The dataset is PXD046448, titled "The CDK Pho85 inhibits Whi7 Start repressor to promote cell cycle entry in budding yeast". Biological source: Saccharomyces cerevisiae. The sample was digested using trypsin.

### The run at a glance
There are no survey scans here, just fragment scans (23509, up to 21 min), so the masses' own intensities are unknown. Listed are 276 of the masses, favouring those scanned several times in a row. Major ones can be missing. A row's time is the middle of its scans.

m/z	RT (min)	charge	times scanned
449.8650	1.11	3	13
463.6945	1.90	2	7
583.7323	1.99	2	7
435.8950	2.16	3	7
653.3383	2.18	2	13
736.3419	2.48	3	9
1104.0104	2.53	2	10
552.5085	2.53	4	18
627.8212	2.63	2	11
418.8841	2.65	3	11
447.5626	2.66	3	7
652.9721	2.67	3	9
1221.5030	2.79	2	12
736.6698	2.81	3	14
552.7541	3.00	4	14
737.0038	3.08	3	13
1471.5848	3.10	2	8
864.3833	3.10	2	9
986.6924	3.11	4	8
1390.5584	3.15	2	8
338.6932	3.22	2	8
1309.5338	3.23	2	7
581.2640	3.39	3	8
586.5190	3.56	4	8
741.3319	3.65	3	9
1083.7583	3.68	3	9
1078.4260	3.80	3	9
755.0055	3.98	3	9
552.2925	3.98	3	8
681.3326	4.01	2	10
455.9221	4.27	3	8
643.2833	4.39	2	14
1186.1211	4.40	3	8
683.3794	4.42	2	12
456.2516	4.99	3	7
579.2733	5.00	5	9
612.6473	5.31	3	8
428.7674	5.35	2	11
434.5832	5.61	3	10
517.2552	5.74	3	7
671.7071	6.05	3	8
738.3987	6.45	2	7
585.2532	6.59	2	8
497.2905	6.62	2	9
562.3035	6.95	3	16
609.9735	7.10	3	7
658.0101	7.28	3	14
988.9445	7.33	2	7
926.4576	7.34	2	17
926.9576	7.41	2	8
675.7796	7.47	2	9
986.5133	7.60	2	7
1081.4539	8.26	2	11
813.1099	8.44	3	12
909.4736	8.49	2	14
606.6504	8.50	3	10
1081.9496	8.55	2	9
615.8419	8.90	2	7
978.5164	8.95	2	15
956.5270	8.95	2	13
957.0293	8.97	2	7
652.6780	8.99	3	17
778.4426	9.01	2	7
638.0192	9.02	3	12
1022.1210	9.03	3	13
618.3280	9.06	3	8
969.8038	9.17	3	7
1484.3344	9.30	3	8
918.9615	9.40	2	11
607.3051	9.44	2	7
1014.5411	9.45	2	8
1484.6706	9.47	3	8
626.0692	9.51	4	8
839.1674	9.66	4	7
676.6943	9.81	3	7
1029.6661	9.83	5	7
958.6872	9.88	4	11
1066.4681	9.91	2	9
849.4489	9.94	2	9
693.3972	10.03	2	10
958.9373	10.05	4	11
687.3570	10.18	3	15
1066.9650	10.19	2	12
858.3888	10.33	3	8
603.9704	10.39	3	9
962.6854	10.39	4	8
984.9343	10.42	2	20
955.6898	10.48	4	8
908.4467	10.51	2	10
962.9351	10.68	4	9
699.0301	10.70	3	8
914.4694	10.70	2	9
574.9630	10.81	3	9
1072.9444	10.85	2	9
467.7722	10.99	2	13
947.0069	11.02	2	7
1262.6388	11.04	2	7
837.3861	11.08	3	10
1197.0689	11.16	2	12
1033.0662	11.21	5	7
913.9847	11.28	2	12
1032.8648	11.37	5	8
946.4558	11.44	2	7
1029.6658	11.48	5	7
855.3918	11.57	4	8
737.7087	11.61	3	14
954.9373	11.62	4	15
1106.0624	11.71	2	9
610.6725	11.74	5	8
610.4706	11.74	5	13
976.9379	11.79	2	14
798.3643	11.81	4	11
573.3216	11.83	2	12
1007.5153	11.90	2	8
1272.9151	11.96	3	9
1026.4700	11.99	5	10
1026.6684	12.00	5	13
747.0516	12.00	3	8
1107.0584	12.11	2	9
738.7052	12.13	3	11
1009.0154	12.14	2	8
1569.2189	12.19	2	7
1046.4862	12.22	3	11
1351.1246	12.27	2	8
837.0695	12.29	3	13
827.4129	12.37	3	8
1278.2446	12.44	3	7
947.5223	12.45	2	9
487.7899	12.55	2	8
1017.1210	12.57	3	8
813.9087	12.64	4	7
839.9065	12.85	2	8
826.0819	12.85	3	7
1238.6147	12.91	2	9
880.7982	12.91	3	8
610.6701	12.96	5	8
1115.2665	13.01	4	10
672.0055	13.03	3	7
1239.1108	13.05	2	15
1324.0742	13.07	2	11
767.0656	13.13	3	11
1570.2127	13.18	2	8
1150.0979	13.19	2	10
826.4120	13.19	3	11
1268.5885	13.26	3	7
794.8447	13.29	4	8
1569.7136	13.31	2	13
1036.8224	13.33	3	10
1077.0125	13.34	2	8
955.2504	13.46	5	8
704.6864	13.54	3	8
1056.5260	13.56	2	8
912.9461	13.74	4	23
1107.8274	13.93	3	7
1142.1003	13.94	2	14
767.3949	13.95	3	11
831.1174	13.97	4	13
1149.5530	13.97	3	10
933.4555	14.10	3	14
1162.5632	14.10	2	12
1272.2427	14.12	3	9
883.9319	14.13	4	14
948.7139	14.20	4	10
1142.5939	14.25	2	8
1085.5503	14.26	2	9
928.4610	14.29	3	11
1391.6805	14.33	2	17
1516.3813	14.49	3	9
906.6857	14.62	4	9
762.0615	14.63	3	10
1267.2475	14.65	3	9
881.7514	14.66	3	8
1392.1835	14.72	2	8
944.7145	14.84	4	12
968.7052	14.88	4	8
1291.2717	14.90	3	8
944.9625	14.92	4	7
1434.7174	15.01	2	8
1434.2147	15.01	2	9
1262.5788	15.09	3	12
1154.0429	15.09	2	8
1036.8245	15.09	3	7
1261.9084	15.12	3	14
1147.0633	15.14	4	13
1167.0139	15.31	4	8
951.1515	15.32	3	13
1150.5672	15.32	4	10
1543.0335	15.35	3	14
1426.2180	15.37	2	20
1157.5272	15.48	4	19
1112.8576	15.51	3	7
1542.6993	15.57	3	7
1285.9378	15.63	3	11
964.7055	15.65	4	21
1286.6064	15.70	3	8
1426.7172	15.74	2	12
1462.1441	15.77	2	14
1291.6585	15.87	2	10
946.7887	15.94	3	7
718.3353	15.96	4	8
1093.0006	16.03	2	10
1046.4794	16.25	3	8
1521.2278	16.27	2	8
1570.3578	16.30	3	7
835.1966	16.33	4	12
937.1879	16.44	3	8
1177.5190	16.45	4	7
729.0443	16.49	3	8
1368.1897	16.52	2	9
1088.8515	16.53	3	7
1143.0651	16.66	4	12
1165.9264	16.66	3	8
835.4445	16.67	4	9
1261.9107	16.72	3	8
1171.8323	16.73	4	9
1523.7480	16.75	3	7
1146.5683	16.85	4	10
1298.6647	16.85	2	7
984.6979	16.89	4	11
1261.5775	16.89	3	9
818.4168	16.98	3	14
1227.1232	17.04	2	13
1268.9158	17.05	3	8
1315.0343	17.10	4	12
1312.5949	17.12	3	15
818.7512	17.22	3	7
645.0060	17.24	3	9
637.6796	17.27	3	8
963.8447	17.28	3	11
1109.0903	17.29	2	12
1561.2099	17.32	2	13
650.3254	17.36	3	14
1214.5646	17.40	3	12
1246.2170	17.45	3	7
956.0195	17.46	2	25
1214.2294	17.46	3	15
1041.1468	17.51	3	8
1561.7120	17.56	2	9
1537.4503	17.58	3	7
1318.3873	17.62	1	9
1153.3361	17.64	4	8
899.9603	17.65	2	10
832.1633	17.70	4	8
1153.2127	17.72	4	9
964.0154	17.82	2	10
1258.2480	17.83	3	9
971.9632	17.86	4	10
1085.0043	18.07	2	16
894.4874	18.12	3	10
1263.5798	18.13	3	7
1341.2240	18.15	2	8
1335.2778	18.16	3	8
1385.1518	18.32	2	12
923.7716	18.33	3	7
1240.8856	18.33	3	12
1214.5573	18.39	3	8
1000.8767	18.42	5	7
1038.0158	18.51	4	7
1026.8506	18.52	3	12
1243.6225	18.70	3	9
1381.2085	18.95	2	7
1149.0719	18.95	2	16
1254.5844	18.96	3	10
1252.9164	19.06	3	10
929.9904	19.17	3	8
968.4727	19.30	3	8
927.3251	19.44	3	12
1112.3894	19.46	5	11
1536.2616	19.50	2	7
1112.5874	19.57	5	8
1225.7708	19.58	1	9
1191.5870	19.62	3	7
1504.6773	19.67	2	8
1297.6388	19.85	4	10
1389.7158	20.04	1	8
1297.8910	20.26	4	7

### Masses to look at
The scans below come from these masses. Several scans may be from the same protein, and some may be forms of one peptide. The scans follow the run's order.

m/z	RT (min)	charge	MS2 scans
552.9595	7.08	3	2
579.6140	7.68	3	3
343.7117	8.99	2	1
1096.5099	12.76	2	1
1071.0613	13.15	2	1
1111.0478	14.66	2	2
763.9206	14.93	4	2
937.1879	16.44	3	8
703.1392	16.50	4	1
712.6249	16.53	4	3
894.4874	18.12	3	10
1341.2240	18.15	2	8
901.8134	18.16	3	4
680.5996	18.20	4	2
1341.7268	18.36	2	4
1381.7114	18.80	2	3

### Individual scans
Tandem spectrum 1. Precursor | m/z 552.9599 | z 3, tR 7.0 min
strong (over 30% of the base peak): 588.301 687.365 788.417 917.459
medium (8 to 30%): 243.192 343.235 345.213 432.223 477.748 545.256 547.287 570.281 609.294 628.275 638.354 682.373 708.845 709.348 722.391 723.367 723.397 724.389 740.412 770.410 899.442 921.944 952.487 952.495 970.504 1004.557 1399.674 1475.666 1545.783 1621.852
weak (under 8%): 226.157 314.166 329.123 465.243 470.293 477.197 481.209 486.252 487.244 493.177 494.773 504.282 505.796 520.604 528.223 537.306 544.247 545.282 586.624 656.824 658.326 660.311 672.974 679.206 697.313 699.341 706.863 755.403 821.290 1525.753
Sequence: LKTPNWETVNETPK, very strong, 99%
Ion assignments: y2-H2O+ = 226.157; b3+ = 343.235; y3+ = 345.213; b5-NH3+ = 537.306; p-NH3+++ = 547.287; y5-H2O+ = 570.281; y5+ = 588.301; y10++ = 609.294; internal-PNWET = 628.275; b11++ = 656.824; y6+ = 687.365; y12-H2O++ = 699.341; b6-H2O+ = 722.391; b6+ = 740.412; y7-H2O+ = 770.410; y7+ = 788.417; y8-H2O+ = 899.442; y8+ = 917.459; b8-H2O+ = 952.487; b8+ = 970.504; y13-H2O+ = 1525.753

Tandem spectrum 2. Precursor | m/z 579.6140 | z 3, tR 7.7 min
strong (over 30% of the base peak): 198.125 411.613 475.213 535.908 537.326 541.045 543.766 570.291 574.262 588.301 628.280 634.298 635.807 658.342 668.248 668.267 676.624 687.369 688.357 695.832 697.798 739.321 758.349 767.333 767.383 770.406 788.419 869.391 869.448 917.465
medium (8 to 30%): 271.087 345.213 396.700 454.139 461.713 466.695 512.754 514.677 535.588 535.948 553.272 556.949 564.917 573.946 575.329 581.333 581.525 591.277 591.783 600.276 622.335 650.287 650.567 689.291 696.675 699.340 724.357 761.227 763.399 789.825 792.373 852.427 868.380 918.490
Compared with scan 1, the neutral mass is about 79.96 Da heavier. Recurring here: that scan's y3+, y5+, y6+, y7+ and y8+.
Sequence: LKT[+79.9663]PNWETVNETPK, very strong, 99%
Ion assignments: y3+ = 345.213; b7-NH3++ = 466.695; b7++ = 475.213; y9-NH3++ = 543.766; y5-H2O+ = 570.291; p-NH3+++ = 573.946; y5+ = 588.301; b5+ = 634.298; y6+ = 687.369; y12-H3PO4++ = 699.340; y12-H2O++ = 739.321; y7-H2O+ = 770.406; y7+ = 788.419; y8+ = 917.465

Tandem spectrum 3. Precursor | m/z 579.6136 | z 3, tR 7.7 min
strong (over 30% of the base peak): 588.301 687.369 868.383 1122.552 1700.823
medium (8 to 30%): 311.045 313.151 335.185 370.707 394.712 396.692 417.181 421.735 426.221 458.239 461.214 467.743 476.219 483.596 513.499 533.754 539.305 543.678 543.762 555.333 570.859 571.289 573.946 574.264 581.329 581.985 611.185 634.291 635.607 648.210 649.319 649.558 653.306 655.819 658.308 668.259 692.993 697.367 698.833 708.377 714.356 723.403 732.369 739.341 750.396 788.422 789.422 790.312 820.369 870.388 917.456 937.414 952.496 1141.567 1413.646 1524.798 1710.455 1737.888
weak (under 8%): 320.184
The same precursor as scan 2 and at about the same time. Recurring here: scan 2's b5+, y5+, y6+, y7+ and y8+.
Sequence: LKT[+79.9663]PNWETVNETPK, moderate, 80%
Ion assignments: y6-H2O++ = 335.185; y7++ = 394.712; b7-H3PO4++ = 426.221; y9-NH3++ = 543.762; p-NH3+++ = 573.946; y5+ = 588.301; b5+ = 634.291; y11-NH3++ = 649.319; y6+ = 687.369; y7+ = 788.422; y7+ 13C = 789.422; b6+ = 820.369; y8+ = 917.456; b8-H3PO4+ = 952.496

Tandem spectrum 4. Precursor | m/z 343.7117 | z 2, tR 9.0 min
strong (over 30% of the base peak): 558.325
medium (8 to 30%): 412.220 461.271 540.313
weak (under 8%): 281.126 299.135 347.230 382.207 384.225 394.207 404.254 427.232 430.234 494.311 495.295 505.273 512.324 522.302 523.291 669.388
Sequence: KPGGSLK, very strong, 99%
Ion assignments: internal-PGGS = 299.135; y3+ = 347.230; y4+ = 404.254; internal-PGGSL = 412.220; b5+ = 427.232; y5+ = 461.271; b6-H2O+ = 522.302; b6-NH3+ = 523.291; b6+ = 540.313; y6+ = 558.325

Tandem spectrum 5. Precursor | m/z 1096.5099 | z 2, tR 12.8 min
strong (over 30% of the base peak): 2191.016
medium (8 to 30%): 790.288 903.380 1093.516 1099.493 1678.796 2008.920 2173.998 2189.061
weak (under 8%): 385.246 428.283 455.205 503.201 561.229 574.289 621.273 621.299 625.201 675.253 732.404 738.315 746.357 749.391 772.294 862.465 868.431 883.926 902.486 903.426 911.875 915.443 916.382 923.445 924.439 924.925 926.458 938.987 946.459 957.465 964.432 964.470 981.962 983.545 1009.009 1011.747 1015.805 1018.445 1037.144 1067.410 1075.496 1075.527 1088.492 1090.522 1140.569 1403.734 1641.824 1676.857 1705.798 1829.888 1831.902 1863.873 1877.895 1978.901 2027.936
Sequence: TELNYKNTEPVLDSDGSYF, very strong, 99%
Ion assignments: b5+ = 621.299; y6+ = 675.253; b6+ = 749.391; y7+ = 790.288; y8+ = 903.380; b17-H2O++ = 923.445; y16++ = 924.925; b8-H2O+ = 946.459; b8+ = 964.470; b9-H2O+ = 1075.496; b9+ = 1093.516; y10+ = 1099.493; b17+ = 1863.873; b18-H2O+ = 2008.920

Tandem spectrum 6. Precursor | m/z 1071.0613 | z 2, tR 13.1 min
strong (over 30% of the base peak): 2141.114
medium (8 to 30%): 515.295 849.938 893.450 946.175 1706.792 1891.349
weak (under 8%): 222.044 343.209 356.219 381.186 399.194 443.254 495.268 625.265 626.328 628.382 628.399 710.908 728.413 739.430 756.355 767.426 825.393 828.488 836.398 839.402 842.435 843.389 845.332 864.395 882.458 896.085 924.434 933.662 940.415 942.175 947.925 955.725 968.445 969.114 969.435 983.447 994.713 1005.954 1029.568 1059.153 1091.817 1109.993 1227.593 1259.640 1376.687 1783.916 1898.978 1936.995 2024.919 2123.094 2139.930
Sequence: ELISPNLDTESNSLLATPAR, very strong, 99%
Ion assignments: y3+ = 343.209; b3+ = 356.219; b4+ = 443.254; y5+ = 515.295; y6+ = 628.382; a7+ = 739.430; b7+ = 767.426; y8+ = 828.488; y16++ = 849.938; b8+ = 882.458; y17++ = 893.450; y10+ = 1029.568; y12+ = 1259.640; y18+ = 1898.978; p+ = 2141.114

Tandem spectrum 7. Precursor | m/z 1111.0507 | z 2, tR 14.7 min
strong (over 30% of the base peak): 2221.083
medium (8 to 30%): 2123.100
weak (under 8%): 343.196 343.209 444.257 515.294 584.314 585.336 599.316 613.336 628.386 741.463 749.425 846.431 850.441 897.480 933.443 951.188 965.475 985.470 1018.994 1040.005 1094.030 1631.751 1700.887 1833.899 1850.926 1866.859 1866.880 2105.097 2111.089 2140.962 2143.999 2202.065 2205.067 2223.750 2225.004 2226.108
Sequence: ELISPNLDT[+79.9663]ESNSLLATPAR, very weak, 25%; or ELISPNLDTES[+79.9663]NSLLATPAR, very weak, 20%; or ELIS[+79.9663]PNLDTESNSLLATPAR, very weak, 20%; or ELISPNLDTESNS[+79.9663]LLATPAR, very weak, 15%
Ion assignments (top candidate): y3+ = 343.209; y4+ = 444.257; y5+ = 515.294; y6+ = 628.386; y7+ = 741.463; b7-H2O+ = 749.425; y17++ = 933.443; p+ = 2221.083

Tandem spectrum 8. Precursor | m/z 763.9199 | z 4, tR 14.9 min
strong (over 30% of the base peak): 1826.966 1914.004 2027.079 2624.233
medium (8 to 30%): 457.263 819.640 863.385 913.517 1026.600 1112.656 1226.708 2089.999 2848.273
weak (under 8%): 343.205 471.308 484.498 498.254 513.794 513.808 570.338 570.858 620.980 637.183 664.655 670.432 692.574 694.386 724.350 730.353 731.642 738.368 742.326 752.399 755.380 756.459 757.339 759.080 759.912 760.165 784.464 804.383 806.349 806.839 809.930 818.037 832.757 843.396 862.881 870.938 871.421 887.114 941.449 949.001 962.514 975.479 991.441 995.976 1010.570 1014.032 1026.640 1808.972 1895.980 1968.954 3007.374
Sequence: SRVLTINELISPNLDTESNSLLATPARK, strong, 90%
Ion assignments: b3+ = 343.205; b8++ = 457.263; y4+ = 471.308; b9++ = 513.794; b10++ = 570.338; b6+ = 670.432; y13++ = 694.386; y7+ = 756.459; b7+ = 784.464; b8+ = 913.517; y18-NH3++ = 949.001; y19++ = 1014.032; b9+ = 1026.600; b11+ = 1226.708; y17-H2O+ = 1808.972; y17+ = 1826.966; b17+ = 1895.980; y18+ = 1914.004; y19+ = 2027.079

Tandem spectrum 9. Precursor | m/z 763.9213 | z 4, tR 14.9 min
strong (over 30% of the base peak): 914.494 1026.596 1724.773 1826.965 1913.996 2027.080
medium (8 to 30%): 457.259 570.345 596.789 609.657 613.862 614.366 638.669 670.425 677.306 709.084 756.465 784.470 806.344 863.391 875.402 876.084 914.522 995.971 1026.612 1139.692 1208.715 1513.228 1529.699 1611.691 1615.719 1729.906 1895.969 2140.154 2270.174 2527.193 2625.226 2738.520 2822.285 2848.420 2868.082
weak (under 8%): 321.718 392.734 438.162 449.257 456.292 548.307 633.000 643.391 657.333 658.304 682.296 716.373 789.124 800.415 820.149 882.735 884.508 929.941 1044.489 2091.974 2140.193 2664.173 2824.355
The same precursor as scan 8 and at about the same time. Recurring here: that scan's b7+, b8++, b9+, b10++, y7+, y17+, y18+ and y19+.
Sequence: SRVLTINELISPNLDTESNSLLATPARK, strong, 90%
Ion assignments: b7++ = 392.734; b4+ = 456.292; b8++ = 457.259; b10++ = 570.345; y17+++ = 609.657; b11++ = 613.862; b11++ 13C = 614.366; y18+++ = 638.669; y6+ = 643.391; b6+ = 670.425; y7+ = 756.465; b7+ = 784.470; b9+ = 1026.596; b10+ = 1139.692; b11-H2O+ = 1208.715; y16+ = 1729.906; y17+ = 1826.965; y18-H2O+ = 1895.969; y18+ = 1913.996; y19+ = 2027.080; y20+ = 2140.154

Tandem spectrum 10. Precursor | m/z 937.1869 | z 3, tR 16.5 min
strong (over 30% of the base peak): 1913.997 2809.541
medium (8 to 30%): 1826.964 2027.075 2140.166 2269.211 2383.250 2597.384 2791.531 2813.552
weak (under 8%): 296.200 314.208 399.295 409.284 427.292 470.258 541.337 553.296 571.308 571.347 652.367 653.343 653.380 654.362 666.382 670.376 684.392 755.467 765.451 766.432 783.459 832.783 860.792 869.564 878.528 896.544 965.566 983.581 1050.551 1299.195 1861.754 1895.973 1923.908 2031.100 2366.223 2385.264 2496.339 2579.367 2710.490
Relative to scan 8, this peptide measures about 243.11 Da lighter. Shared peaks include scan 8's y17+, y18+ and y19+. Moved by the same mass: scan 8's b11+ to 983.581 (b9+ here).
Sequence: VLTINELISPNLDTESNSLLATPARK, strong, 90%
Ion assignments: b3-H2O+ = 296.200; b3+ = 314.208; a4+ = 399.295; b4-H2O+ = 409.284; b4+ = 427.292; internal-INEL = 470.258; b5+ = 541.337; b6-H2O+ = 652.367; b6+ = 670.376; a7+ = 755.467; b7-H2O+ = 765.451; b7-NH3+ = 766.432; b7+ = 783.459; y23+++ = 832.783; y8+ = 869.564; b8-H2O+ = 878.528; b8+ = 896.544; b9-H2O+ = 965.566; b9+ = 983.581; y24++ = 1299.195; y17+ = 1826.964; y18-H2O+ = 1895.973; y18+ = 1913.997; y19+ = 2027.075; y20+ = 2140.166; y21+ = 2269.211; y22-NH3+ = 2366.223; y22+ = 2383.250; y23+ = 2496.339; y24-H2O+ = 2579.367; y24+ = 2597.384; y25+ = 2710.490; p+ = 2809.541

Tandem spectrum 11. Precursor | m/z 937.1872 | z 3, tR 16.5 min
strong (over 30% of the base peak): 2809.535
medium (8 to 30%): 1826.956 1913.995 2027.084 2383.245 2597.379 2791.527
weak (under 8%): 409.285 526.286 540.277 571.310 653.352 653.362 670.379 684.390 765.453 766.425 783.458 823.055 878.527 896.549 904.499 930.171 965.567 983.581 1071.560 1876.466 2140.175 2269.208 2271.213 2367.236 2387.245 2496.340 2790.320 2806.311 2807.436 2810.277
The same precursor as scan 10 and at about the same time. Shared peaks include that scan's y17+, y18+, y19+, y20+, y21+, y22+, y23+ and y24+.
Sequence: VLTINELISPNLDTESNSLLATPARK, strong, 90%
Ion assignments: b4-H2O+ = 409.285; b6-NH3+ = 653.352; b6+ = 670.379; b7-H2O+ = 765.453; b7+ = 783.458; b8-H2O+ = 878.527; b8+ = 896.549; b9-H2O+ = 965.567; b9+ = 983.581; y17+ = 1826.956; y18+ = 1913.995; y19+ = 2027.084; y20+ = 2140.175; y21+ = 2269.208; y22+ = 2383.245; y23+ = 2496.340; y24+ = 2597.379; p+ = 2809.535

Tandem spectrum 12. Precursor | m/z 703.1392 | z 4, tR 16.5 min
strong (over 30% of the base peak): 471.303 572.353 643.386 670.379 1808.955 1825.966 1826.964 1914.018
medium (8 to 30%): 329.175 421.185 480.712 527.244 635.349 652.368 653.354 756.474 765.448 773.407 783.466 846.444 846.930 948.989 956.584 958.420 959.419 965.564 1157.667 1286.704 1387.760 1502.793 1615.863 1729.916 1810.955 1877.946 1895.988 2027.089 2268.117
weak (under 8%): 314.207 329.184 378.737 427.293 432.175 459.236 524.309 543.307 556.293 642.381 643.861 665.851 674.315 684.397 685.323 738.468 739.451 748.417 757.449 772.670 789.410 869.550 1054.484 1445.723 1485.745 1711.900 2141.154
Same neutral mass as scan 10, at another charge and at about the same time. Recurring here: that scan's b3+, b4+, b6+, b7+, y8+, y17+, y18+ and y19+.
Sequence: VLTINELISPNLDTESNSLLATPARK, very strong, 99%
Ion assignments: b3+ = 314.207; internal-TIN = 329.184; y7++ = 378.737; b4+ = 427.293; internal-TESN = 432.175; y4+ = 471.303; b5-NH3+ = 524.309; y5+ = 572.353; y12-NH3++ = 635.349; a6+ = 642.381; y6+ = 643.386; y12++ = 643.861; b6-H2O+ = 652.368; b6-NH3+ = 653.354; b6+ = 670.379; y7-H2O+ = 738.468; y7-NH3+ = 739.451; y7+ = 756.474; b7-H2O+ = 765.448; b7+ = 783.466; y8+ = 869.550; y18-NH3++ = 948.989; y9+ = 956.584; b9-H2O+ = 965.564; y11+ = 1157.667; y12+ = 1286.704; y13+ = 1387.760; y14-NH3+ = 1485.745; y14+ = 1502.793; y15+ = 1615.863; y16-H2O+ = 1711.900; y16+ = 1729.916; y17-H2O+ = 1808.955; y17+ = 1826.964; y18-H2O+ = 1895.988; y18+ = 1914.018; y19+ = 2027.089

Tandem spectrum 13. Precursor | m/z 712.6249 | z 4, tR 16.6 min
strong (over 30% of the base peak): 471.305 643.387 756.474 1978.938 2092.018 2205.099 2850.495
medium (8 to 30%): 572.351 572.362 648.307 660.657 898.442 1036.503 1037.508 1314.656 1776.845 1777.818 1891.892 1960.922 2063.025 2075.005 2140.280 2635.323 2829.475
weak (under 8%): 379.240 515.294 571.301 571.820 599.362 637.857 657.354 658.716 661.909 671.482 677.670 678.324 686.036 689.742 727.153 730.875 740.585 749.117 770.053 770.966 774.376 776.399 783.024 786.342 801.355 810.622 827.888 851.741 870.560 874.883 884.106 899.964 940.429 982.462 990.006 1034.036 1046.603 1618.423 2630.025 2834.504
Sequence: VLTINELISPNLDTESNSLLATPARK and a calcium ion in place of two protons (+37.947 Da), position not fixed by the fragments, weak, 40%
Ion assignments: y4+ = 471.305; y5+ = 572.351; y6+ = 643.387; y7+ = 756.474; b17+ = 1891.892; b18-H2O+ = 1960.922; b18+ = 1978.938; b19-NH3+ = 2075.005; b19+ = 2092.018; b20+ = 2205.099; y24+ = 2635.323

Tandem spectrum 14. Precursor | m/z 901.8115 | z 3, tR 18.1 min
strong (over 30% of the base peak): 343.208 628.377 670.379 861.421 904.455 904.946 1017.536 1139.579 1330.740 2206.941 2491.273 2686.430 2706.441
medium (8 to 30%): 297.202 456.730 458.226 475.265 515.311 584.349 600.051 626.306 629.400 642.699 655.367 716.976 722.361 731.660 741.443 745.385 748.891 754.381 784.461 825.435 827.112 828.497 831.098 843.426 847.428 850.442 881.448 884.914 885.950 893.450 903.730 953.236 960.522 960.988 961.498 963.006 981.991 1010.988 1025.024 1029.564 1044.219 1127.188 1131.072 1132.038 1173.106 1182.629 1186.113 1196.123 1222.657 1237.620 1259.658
Sequence: VLTINELISPNLDTESNSLLATPAR with a sodium ion in place of a proton (+21.982 Da); the site is not settled, weak, 40%
Ion assignments: y3+ = 343.208; internal-TINE = 458.226; y6+ = 628.377; b6+ = 670.379; y8+ = 828.497; y23+++ = 831.098; y17++ = 904.455; y18++ = 960.988; y18++ 13C = 961.498; y19++ = 1017.536; y10+ = 1029.564; y23-NH3++ = 1237.620; y12+ = 1259.658; y23+ = 2491.273

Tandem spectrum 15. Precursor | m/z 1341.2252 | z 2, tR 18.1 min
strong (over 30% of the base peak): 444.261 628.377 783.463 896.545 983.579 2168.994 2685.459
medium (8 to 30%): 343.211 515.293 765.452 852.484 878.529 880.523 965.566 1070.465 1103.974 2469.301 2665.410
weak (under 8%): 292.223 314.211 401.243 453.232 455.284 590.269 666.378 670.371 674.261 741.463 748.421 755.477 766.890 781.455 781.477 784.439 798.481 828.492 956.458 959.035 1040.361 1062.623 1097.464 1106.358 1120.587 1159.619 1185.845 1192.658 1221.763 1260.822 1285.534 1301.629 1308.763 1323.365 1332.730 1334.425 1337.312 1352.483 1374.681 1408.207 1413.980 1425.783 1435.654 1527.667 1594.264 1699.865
Against scan 12, the neutral mass is about 128.09 Da lighter. Recurring here: scan 12's b3+, b6+ and b7+. Moved by the same mass: scan 12's y4+ to 343.211 (y3+ here), y5+ to 444.261 (y4+ here), y6+ to 515.293 (y5+ here), y7+ to 628.377 (y6+ here), y8+ to 741.463 (y7+ here).
Sequence: VLTINELISPNLDTESNSLLATPAR, very strong, 99%
Ion assignments: b3+ = 314.211; y3+ = 343.211; y4+ = 444.261; y5+ = 515.293; y6+ = 628.377; b6+ = 670.371; y7+ = 741.463; b7-H2O+ = 765.452; b7+ = 783.463; y8+ = 828.492; b8-H2O+ = 878.529; b8+ = 896.545; b9-H2O+ = 965.566; b9+ = 983.579; b10-H2O+ = 1062.623; p-NH3++ = 1332.730; y13+ = 1374.681; y23+ = 2469.301

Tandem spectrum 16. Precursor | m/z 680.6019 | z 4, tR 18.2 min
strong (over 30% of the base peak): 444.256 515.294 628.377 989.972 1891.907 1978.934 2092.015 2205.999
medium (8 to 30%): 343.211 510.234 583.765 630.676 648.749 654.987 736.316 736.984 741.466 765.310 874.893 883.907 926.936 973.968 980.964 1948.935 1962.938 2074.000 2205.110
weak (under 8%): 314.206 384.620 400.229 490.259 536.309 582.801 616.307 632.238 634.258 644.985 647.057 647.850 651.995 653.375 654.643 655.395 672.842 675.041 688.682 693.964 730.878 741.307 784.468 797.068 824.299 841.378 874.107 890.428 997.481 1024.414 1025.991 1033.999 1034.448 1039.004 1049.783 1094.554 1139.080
Sequence: VLTINELISPNLDTESNSLLATPAR with a calcium ion in place of two protons (+37.947 Da); the site is not settled, weak, 40%
Ion assignments: b3+ = 314.206; y3+ = 343.211; y4+ = 444.256; y5+ = 515.294; y6+ = 628.377; y7+ = 741.466; b17+ = 1891.907; b18+ = 1978.934; b19-H2O+ = 2074.000; b19+ = 2092.015; b20+ = 2205.110

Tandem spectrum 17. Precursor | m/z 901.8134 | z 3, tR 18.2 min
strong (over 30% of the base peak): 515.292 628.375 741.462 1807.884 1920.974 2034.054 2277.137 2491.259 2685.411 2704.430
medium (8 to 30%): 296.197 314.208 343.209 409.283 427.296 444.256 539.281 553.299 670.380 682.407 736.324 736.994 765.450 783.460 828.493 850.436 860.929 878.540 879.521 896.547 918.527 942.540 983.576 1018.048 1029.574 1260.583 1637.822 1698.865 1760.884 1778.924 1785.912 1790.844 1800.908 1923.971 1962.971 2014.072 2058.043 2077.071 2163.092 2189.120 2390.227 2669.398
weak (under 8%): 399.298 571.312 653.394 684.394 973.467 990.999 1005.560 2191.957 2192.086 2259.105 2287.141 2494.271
Compared with scan 15, the neutral mass is about 21.98 Da heavier. Recurring here: scan 15's b8+, b9+, y3+, y4+, y5+, y6+, y7+ and y8+. Shifted by that mass: that scan's y23+ to 2491.259.
Sequence: VLTINELISPNLDTESNSLLATPAR, carrying a sodium ion in place of a proton (+21.982 Da) at an undetermined site, strong, 90%
Ion assignments: b3-H2O+ = 296.197; b3+ = 314.208; y3+ = 343.209; a4+ = 399.298; b4-H2O+ = 409.283; b4+ = 427.296; y4+ = 444.256; y5+ = 515.292; y6+ = 628.375; b6+ = 670.380; y7+ = 741.462; b7-H2O+ = 765.450; b7+ = 783.460; y8+ = 828.493; y16++ = 860.929; b8-H2O+ = 878.540; b8-NH3+ = 879.521; b8+ = 896.547; y9+ = 942.540; b9+ = 983.576; y10+ = 1029.574; y17-NH3+ = 1790.844; y17+ = 1807.884; y18+ = 1920.974; b18+ = 1962.971; y19+ = 2034.054; b19-H2O+ = 2058.043; y20+ = 2163.092; b20+ = 2189.120; y21-H2O+ = 2259.105; y21+ = 2277.137; y22+ = 2390.227; y23+ = 2491.259

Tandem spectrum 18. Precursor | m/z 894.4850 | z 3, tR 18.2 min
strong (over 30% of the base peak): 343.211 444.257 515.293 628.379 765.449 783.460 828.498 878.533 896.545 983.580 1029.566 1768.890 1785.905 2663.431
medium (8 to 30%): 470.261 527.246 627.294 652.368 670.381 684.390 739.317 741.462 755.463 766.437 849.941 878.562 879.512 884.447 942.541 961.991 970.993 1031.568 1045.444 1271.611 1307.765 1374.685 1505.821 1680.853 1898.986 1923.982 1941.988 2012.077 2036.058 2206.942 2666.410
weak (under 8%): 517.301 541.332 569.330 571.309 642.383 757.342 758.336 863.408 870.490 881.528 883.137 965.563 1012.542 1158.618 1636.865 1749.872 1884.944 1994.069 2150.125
Same neutral mass as scan 15, at another charge and at about the same time. Shared peaks include scan 15's b9+, y3+, y4+, y5+, y6+, y7+, y8+ and y13+.
Sequence: VLTINELISPNLDTESNSLLATPAR, very strong, 99%
Ion assignments: y3+ = 343.211; y4+ = 444.257; internal-INEL = 470.261; y5+ = 515.293; b5+ = 541.332; y6+ = 628.379; a6+ = 642.383; b6-H2O+ = 652.368; b6+ = 670.381; y7+ = 741.462; a7+ = 755.463; b7-H2O+ = 765.449; b7-NH3+ = 766.437; b7+ = 783.460; y8+ = 828.498; y16++ = 849.941; b8-H2O+ = 878.533; b8-NH3+ = 879.512; y17-H2O++ = 884.447; b8+ = 896.545; y9+ = 942.541; b9-H2O+ = 965.563; b9+ = 983.580; y10-NH3+ = 1012.542; y10+ = 1029.566; y11+ = 1158.618; b12+ = 1307.765; y13+ = 1374.685; b14-H2O+ = 1505.821; y16-H2O+ = 1680.853; y17-NH3+ = 1768.890; y17+ = 1785.905; y18+ = 1898.986; b18-NH3+ = 1923.982; y19-H2O+ = 1994.069; y19+ = 2012.077; b19-H2O+ = 2036.058; b20-NH3+ = 2150.125

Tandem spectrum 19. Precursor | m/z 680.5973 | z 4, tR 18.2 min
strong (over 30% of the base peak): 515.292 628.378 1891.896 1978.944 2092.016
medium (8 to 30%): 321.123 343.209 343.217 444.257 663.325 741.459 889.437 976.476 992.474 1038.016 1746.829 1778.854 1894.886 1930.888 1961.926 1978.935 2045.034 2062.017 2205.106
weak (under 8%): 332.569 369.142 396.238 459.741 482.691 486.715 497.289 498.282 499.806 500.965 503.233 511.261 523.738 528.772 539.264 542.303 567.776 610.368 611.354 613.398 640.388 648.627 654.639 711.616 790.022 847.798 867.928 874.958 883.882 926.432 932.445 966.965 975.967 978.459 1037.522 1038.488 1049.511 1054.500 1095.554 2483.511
Sequence: VLTINELISPNLDTESNSLLATPAR with a calcium ion in place of two protons (+37.947 Da); the site is not settled, weak, 40%
Ion assignments: y3+ = 343.209; y4+ = 444.257; y5-H2O+ = 497.289; y5+ = 515.292; y6-H2O+ = 610.368; y6-NH3+ = 611.354; y6+ = 628.378; y7+ = 741.459; b17+ = 1891.896; b18+ = 1978.935; b19+ = 2092.016; b20+ = 2205.106

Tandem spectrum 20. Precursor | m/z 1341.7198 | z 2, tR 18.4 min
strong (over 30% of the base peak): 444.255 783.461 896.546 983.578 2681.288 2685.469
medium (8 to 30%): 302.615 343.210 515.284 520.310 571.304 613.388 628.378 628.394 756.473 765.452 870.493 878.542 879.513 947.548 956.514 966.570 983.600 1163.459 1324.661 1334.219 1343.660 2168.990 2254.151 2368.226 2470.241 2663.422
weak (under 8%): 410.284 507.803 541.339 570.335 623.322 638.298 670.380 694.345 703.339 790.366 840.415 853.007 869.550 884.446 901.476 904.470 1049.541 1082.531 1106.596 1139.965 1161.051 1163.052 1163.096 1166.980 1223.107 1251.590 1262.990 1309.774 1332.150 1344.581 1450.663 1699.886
Sequence: VLTINELISPNLDTESNSLLATPAR as its M+1 isotope, weak, 60%; or VLTINELISPN[+0.9840]LDTESNSLLATPAR, very weak, 15%; or VLTINELISPNLDTESN[+0.9840]SLLATPAR, very weak, 10%
Ion assignments (top candidate): y3+ = 343.210; y4+ = 444.255; y5+ = 515.284; b5+ = 541.339; y6+ = 628.378; b6+ = 670.380; b7-H2O+ = 765.452; b7+ = 783.461; b8-H2O+ = 878.542; b8-NH3+ = 879.513; y17-H2O++ = 884.446; b8+ = 896.546; b9+ = 983.578; y22+ = 2368.226

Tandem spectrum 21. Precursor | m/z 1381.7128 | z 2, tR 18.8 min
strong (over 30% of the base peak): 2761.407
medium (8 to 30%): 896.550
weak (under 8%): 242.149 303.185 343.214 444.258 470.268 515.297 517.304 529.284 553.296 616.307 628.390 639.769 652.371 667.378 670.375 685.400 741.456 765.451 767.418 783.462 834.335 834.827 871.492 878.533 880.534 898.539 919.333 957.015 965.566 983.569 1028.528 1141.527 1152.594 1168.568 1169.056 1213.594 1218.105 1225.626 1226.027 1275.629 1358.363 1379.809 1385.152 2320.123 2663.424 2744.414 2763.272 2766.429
Sequence: VLTINELISPNLDT[+79.9663]ESNSLLATPAR as its M+1 isotope, very weak, 30%; or VLTINELISPNLDTES[+79.9663]NSLLATPAR as its M+1 isotope, very weak, 25%; or VLTINELISPNLDTESNS[+79.9663]LLATPAR as its M+1 isotope, very weak, 20%
Ion assignments (top candidate): y3+ = 343.214; y4+ = 444.258; y5+ = 515.297; b6-H2O+ = 652.371; b6+ = 670.375; y7+ = 741.456; b7-H2O+ = 765.451; b7+ = 783.462; b8-H2O+ = 878.533; b8+ = 896.550; b9-H2O+ = 965.566; b9+ = 983.569; p+ = 2761.407

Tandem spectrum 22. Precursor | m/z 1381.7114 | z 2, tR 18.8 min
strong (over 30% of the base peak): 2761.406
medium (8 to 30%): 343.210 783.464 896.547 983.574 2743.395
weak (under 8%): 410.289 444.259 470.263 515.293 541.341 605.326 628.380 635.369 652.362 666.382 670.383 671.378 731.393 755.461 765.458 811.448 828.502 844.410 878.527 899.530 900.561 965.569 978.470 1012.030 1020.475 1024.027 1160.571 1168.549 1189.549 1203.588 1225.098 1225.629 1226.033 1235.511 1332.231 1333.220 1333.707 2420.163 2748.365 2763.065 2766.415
Sequence: VLTINELISPNLDT[+79.9663]ESNSLLATPAR as its M+1 isotope, very weak, 30%; or VLTINELISPNLDTES[+79.9663]NSLLATPAR as its M+1 isotope, very weak, 20%; or VLTINELISPNLDT[+79.9663]ESN[+0.9840]SLLATPAR, very weak, 15%; or VLTINELISPN[+0.9840]LDT[+79.9663]ESNSLLATPAR, very weak, 15%
Ion assignments (top candidate): y3+ = 343.210; y4+ = 444.259; internal-INEL = 470.263; y5+ = 515.293; b5+ = 541.341; y6+ = 628.380; b6-H2O+ = 652.362; b6+ = 670.383; b7-H2O+ = 765.458; b7+ = 783.464; y8+ = 828.502; b8-H2O+ = 878.527; b8+ = 896.547; b9-H2O+ = 965.569; b9+ = 983.574; p-H3PO4++ = 1332.231; p+ = 2761.406

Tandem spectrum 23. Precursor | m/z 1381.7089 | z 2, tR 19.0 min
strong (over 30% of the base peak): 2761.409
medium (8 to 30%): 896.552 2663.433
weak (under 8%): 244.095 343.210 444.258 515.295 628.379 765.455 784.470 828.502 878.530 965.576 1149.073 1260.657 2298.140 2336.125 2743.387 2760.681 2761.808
Compared with scan 15, this peptide measures about 80.97 Da heavier. The peaks in common include that scan's b8+, y3+, y4+, y5+, y6+ and y8+.
Sequence: VLTINELIS[+79.9663]PNLDTESN[+0.9840]SLLATPAR, weak, 60%; or VLTINELIS[+79.9663]PNLDTESNSLLATPAR as its M+1 isotope, very weak, 15%; or VLTINELISPNLDT[+79.9663]ESNSLLATPAR as its M+1 isotope, very weak, 10%; or VLTINELISPNLDTES[+79.9663]NSLLATPAR as its M+1 isotope, very weak, 5%
Ion assignments (top candidate): y3+ = 343.210; y4+ = 444.258; y5+ = 515.295; y6+ = 628.379; b7-H2O+ = 765.455; y8+ = 828.502; b8-H2O+ = 878.530; b8+ = 896.552; b9-H3PO4+ = 965.576; y12+ = 1260.657; y21+ = 2336.125

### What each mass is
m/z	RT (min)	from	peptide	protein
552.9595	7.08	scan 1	LKTPNWETVNETPK	SRL3
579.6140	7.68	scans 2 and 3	LKT[+79.9663]PNWETVNETPK	SRL3
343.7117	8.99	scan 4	KPGGSLK	-
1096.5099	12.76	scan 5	TELNYKNTEPVLDSDGSYF	-
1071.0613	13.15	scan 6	ELISPNLDTESNSLLATPAR	SRL3
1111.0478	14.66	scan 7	ELISPNLDT[+79.9663]ESNSLLATPAR (site uncertain)	SRL3
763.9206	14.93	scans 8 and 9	SRVLTINELISPNLDTESNSLLATPARK	SRL3
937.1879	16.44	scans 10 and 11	VLTINELISPNLDTESNSLLATPARK	SRL3
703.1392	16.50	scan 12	VLTINELISPNLDTESNSLLATPARK	SRL3
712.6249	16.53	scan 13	VLTINELISPNLDTESNSLLATPARK plus a calcium ion in place of two protons (+37.947 Da), site not determined (only a guess)	SRL3, if the peptide is right
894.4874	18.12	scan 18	VLTINELISPNLDTESNSLLATPAR	SRL3
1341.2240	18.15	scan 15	VLTINELISPNLDTESNSLLATPAR	SRL3
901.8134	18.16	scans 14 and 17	VLTINELISPNLDTESNSLLATPAR plus a sodium ion in place of a proton (+21.982 Da), site not determined	SRL3
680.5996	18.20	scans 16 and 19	VLTINELISPNLDTESNSLLATPAR and a calcium ion in place of two protons (+37.947 Da), position not fixed by the fragments (only a guess)	SRL3, if the peptide is right
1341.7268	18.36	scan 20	VLTINELISPNLDTESNSLLATPAR as its M+1 isotope (modification uncertain)	SRL3
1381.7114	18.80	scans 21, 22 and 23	VLTINELIS[+79.9663]PNLDTESN[+0.9840]SLLATPAR (modification uncertain)	SRL3

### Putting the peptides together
- Scans 1, 2, 6, 7, 8, 9, 10, 11, 12, 15, 17, 18, 20, 22 and 23: 5 peptides of Protein SRL3 (SRL3, P36167). These scans cover residues 3-44 of its 246 residues. Scans 3, 13, 14, 16, 19 and 21 may belong here too.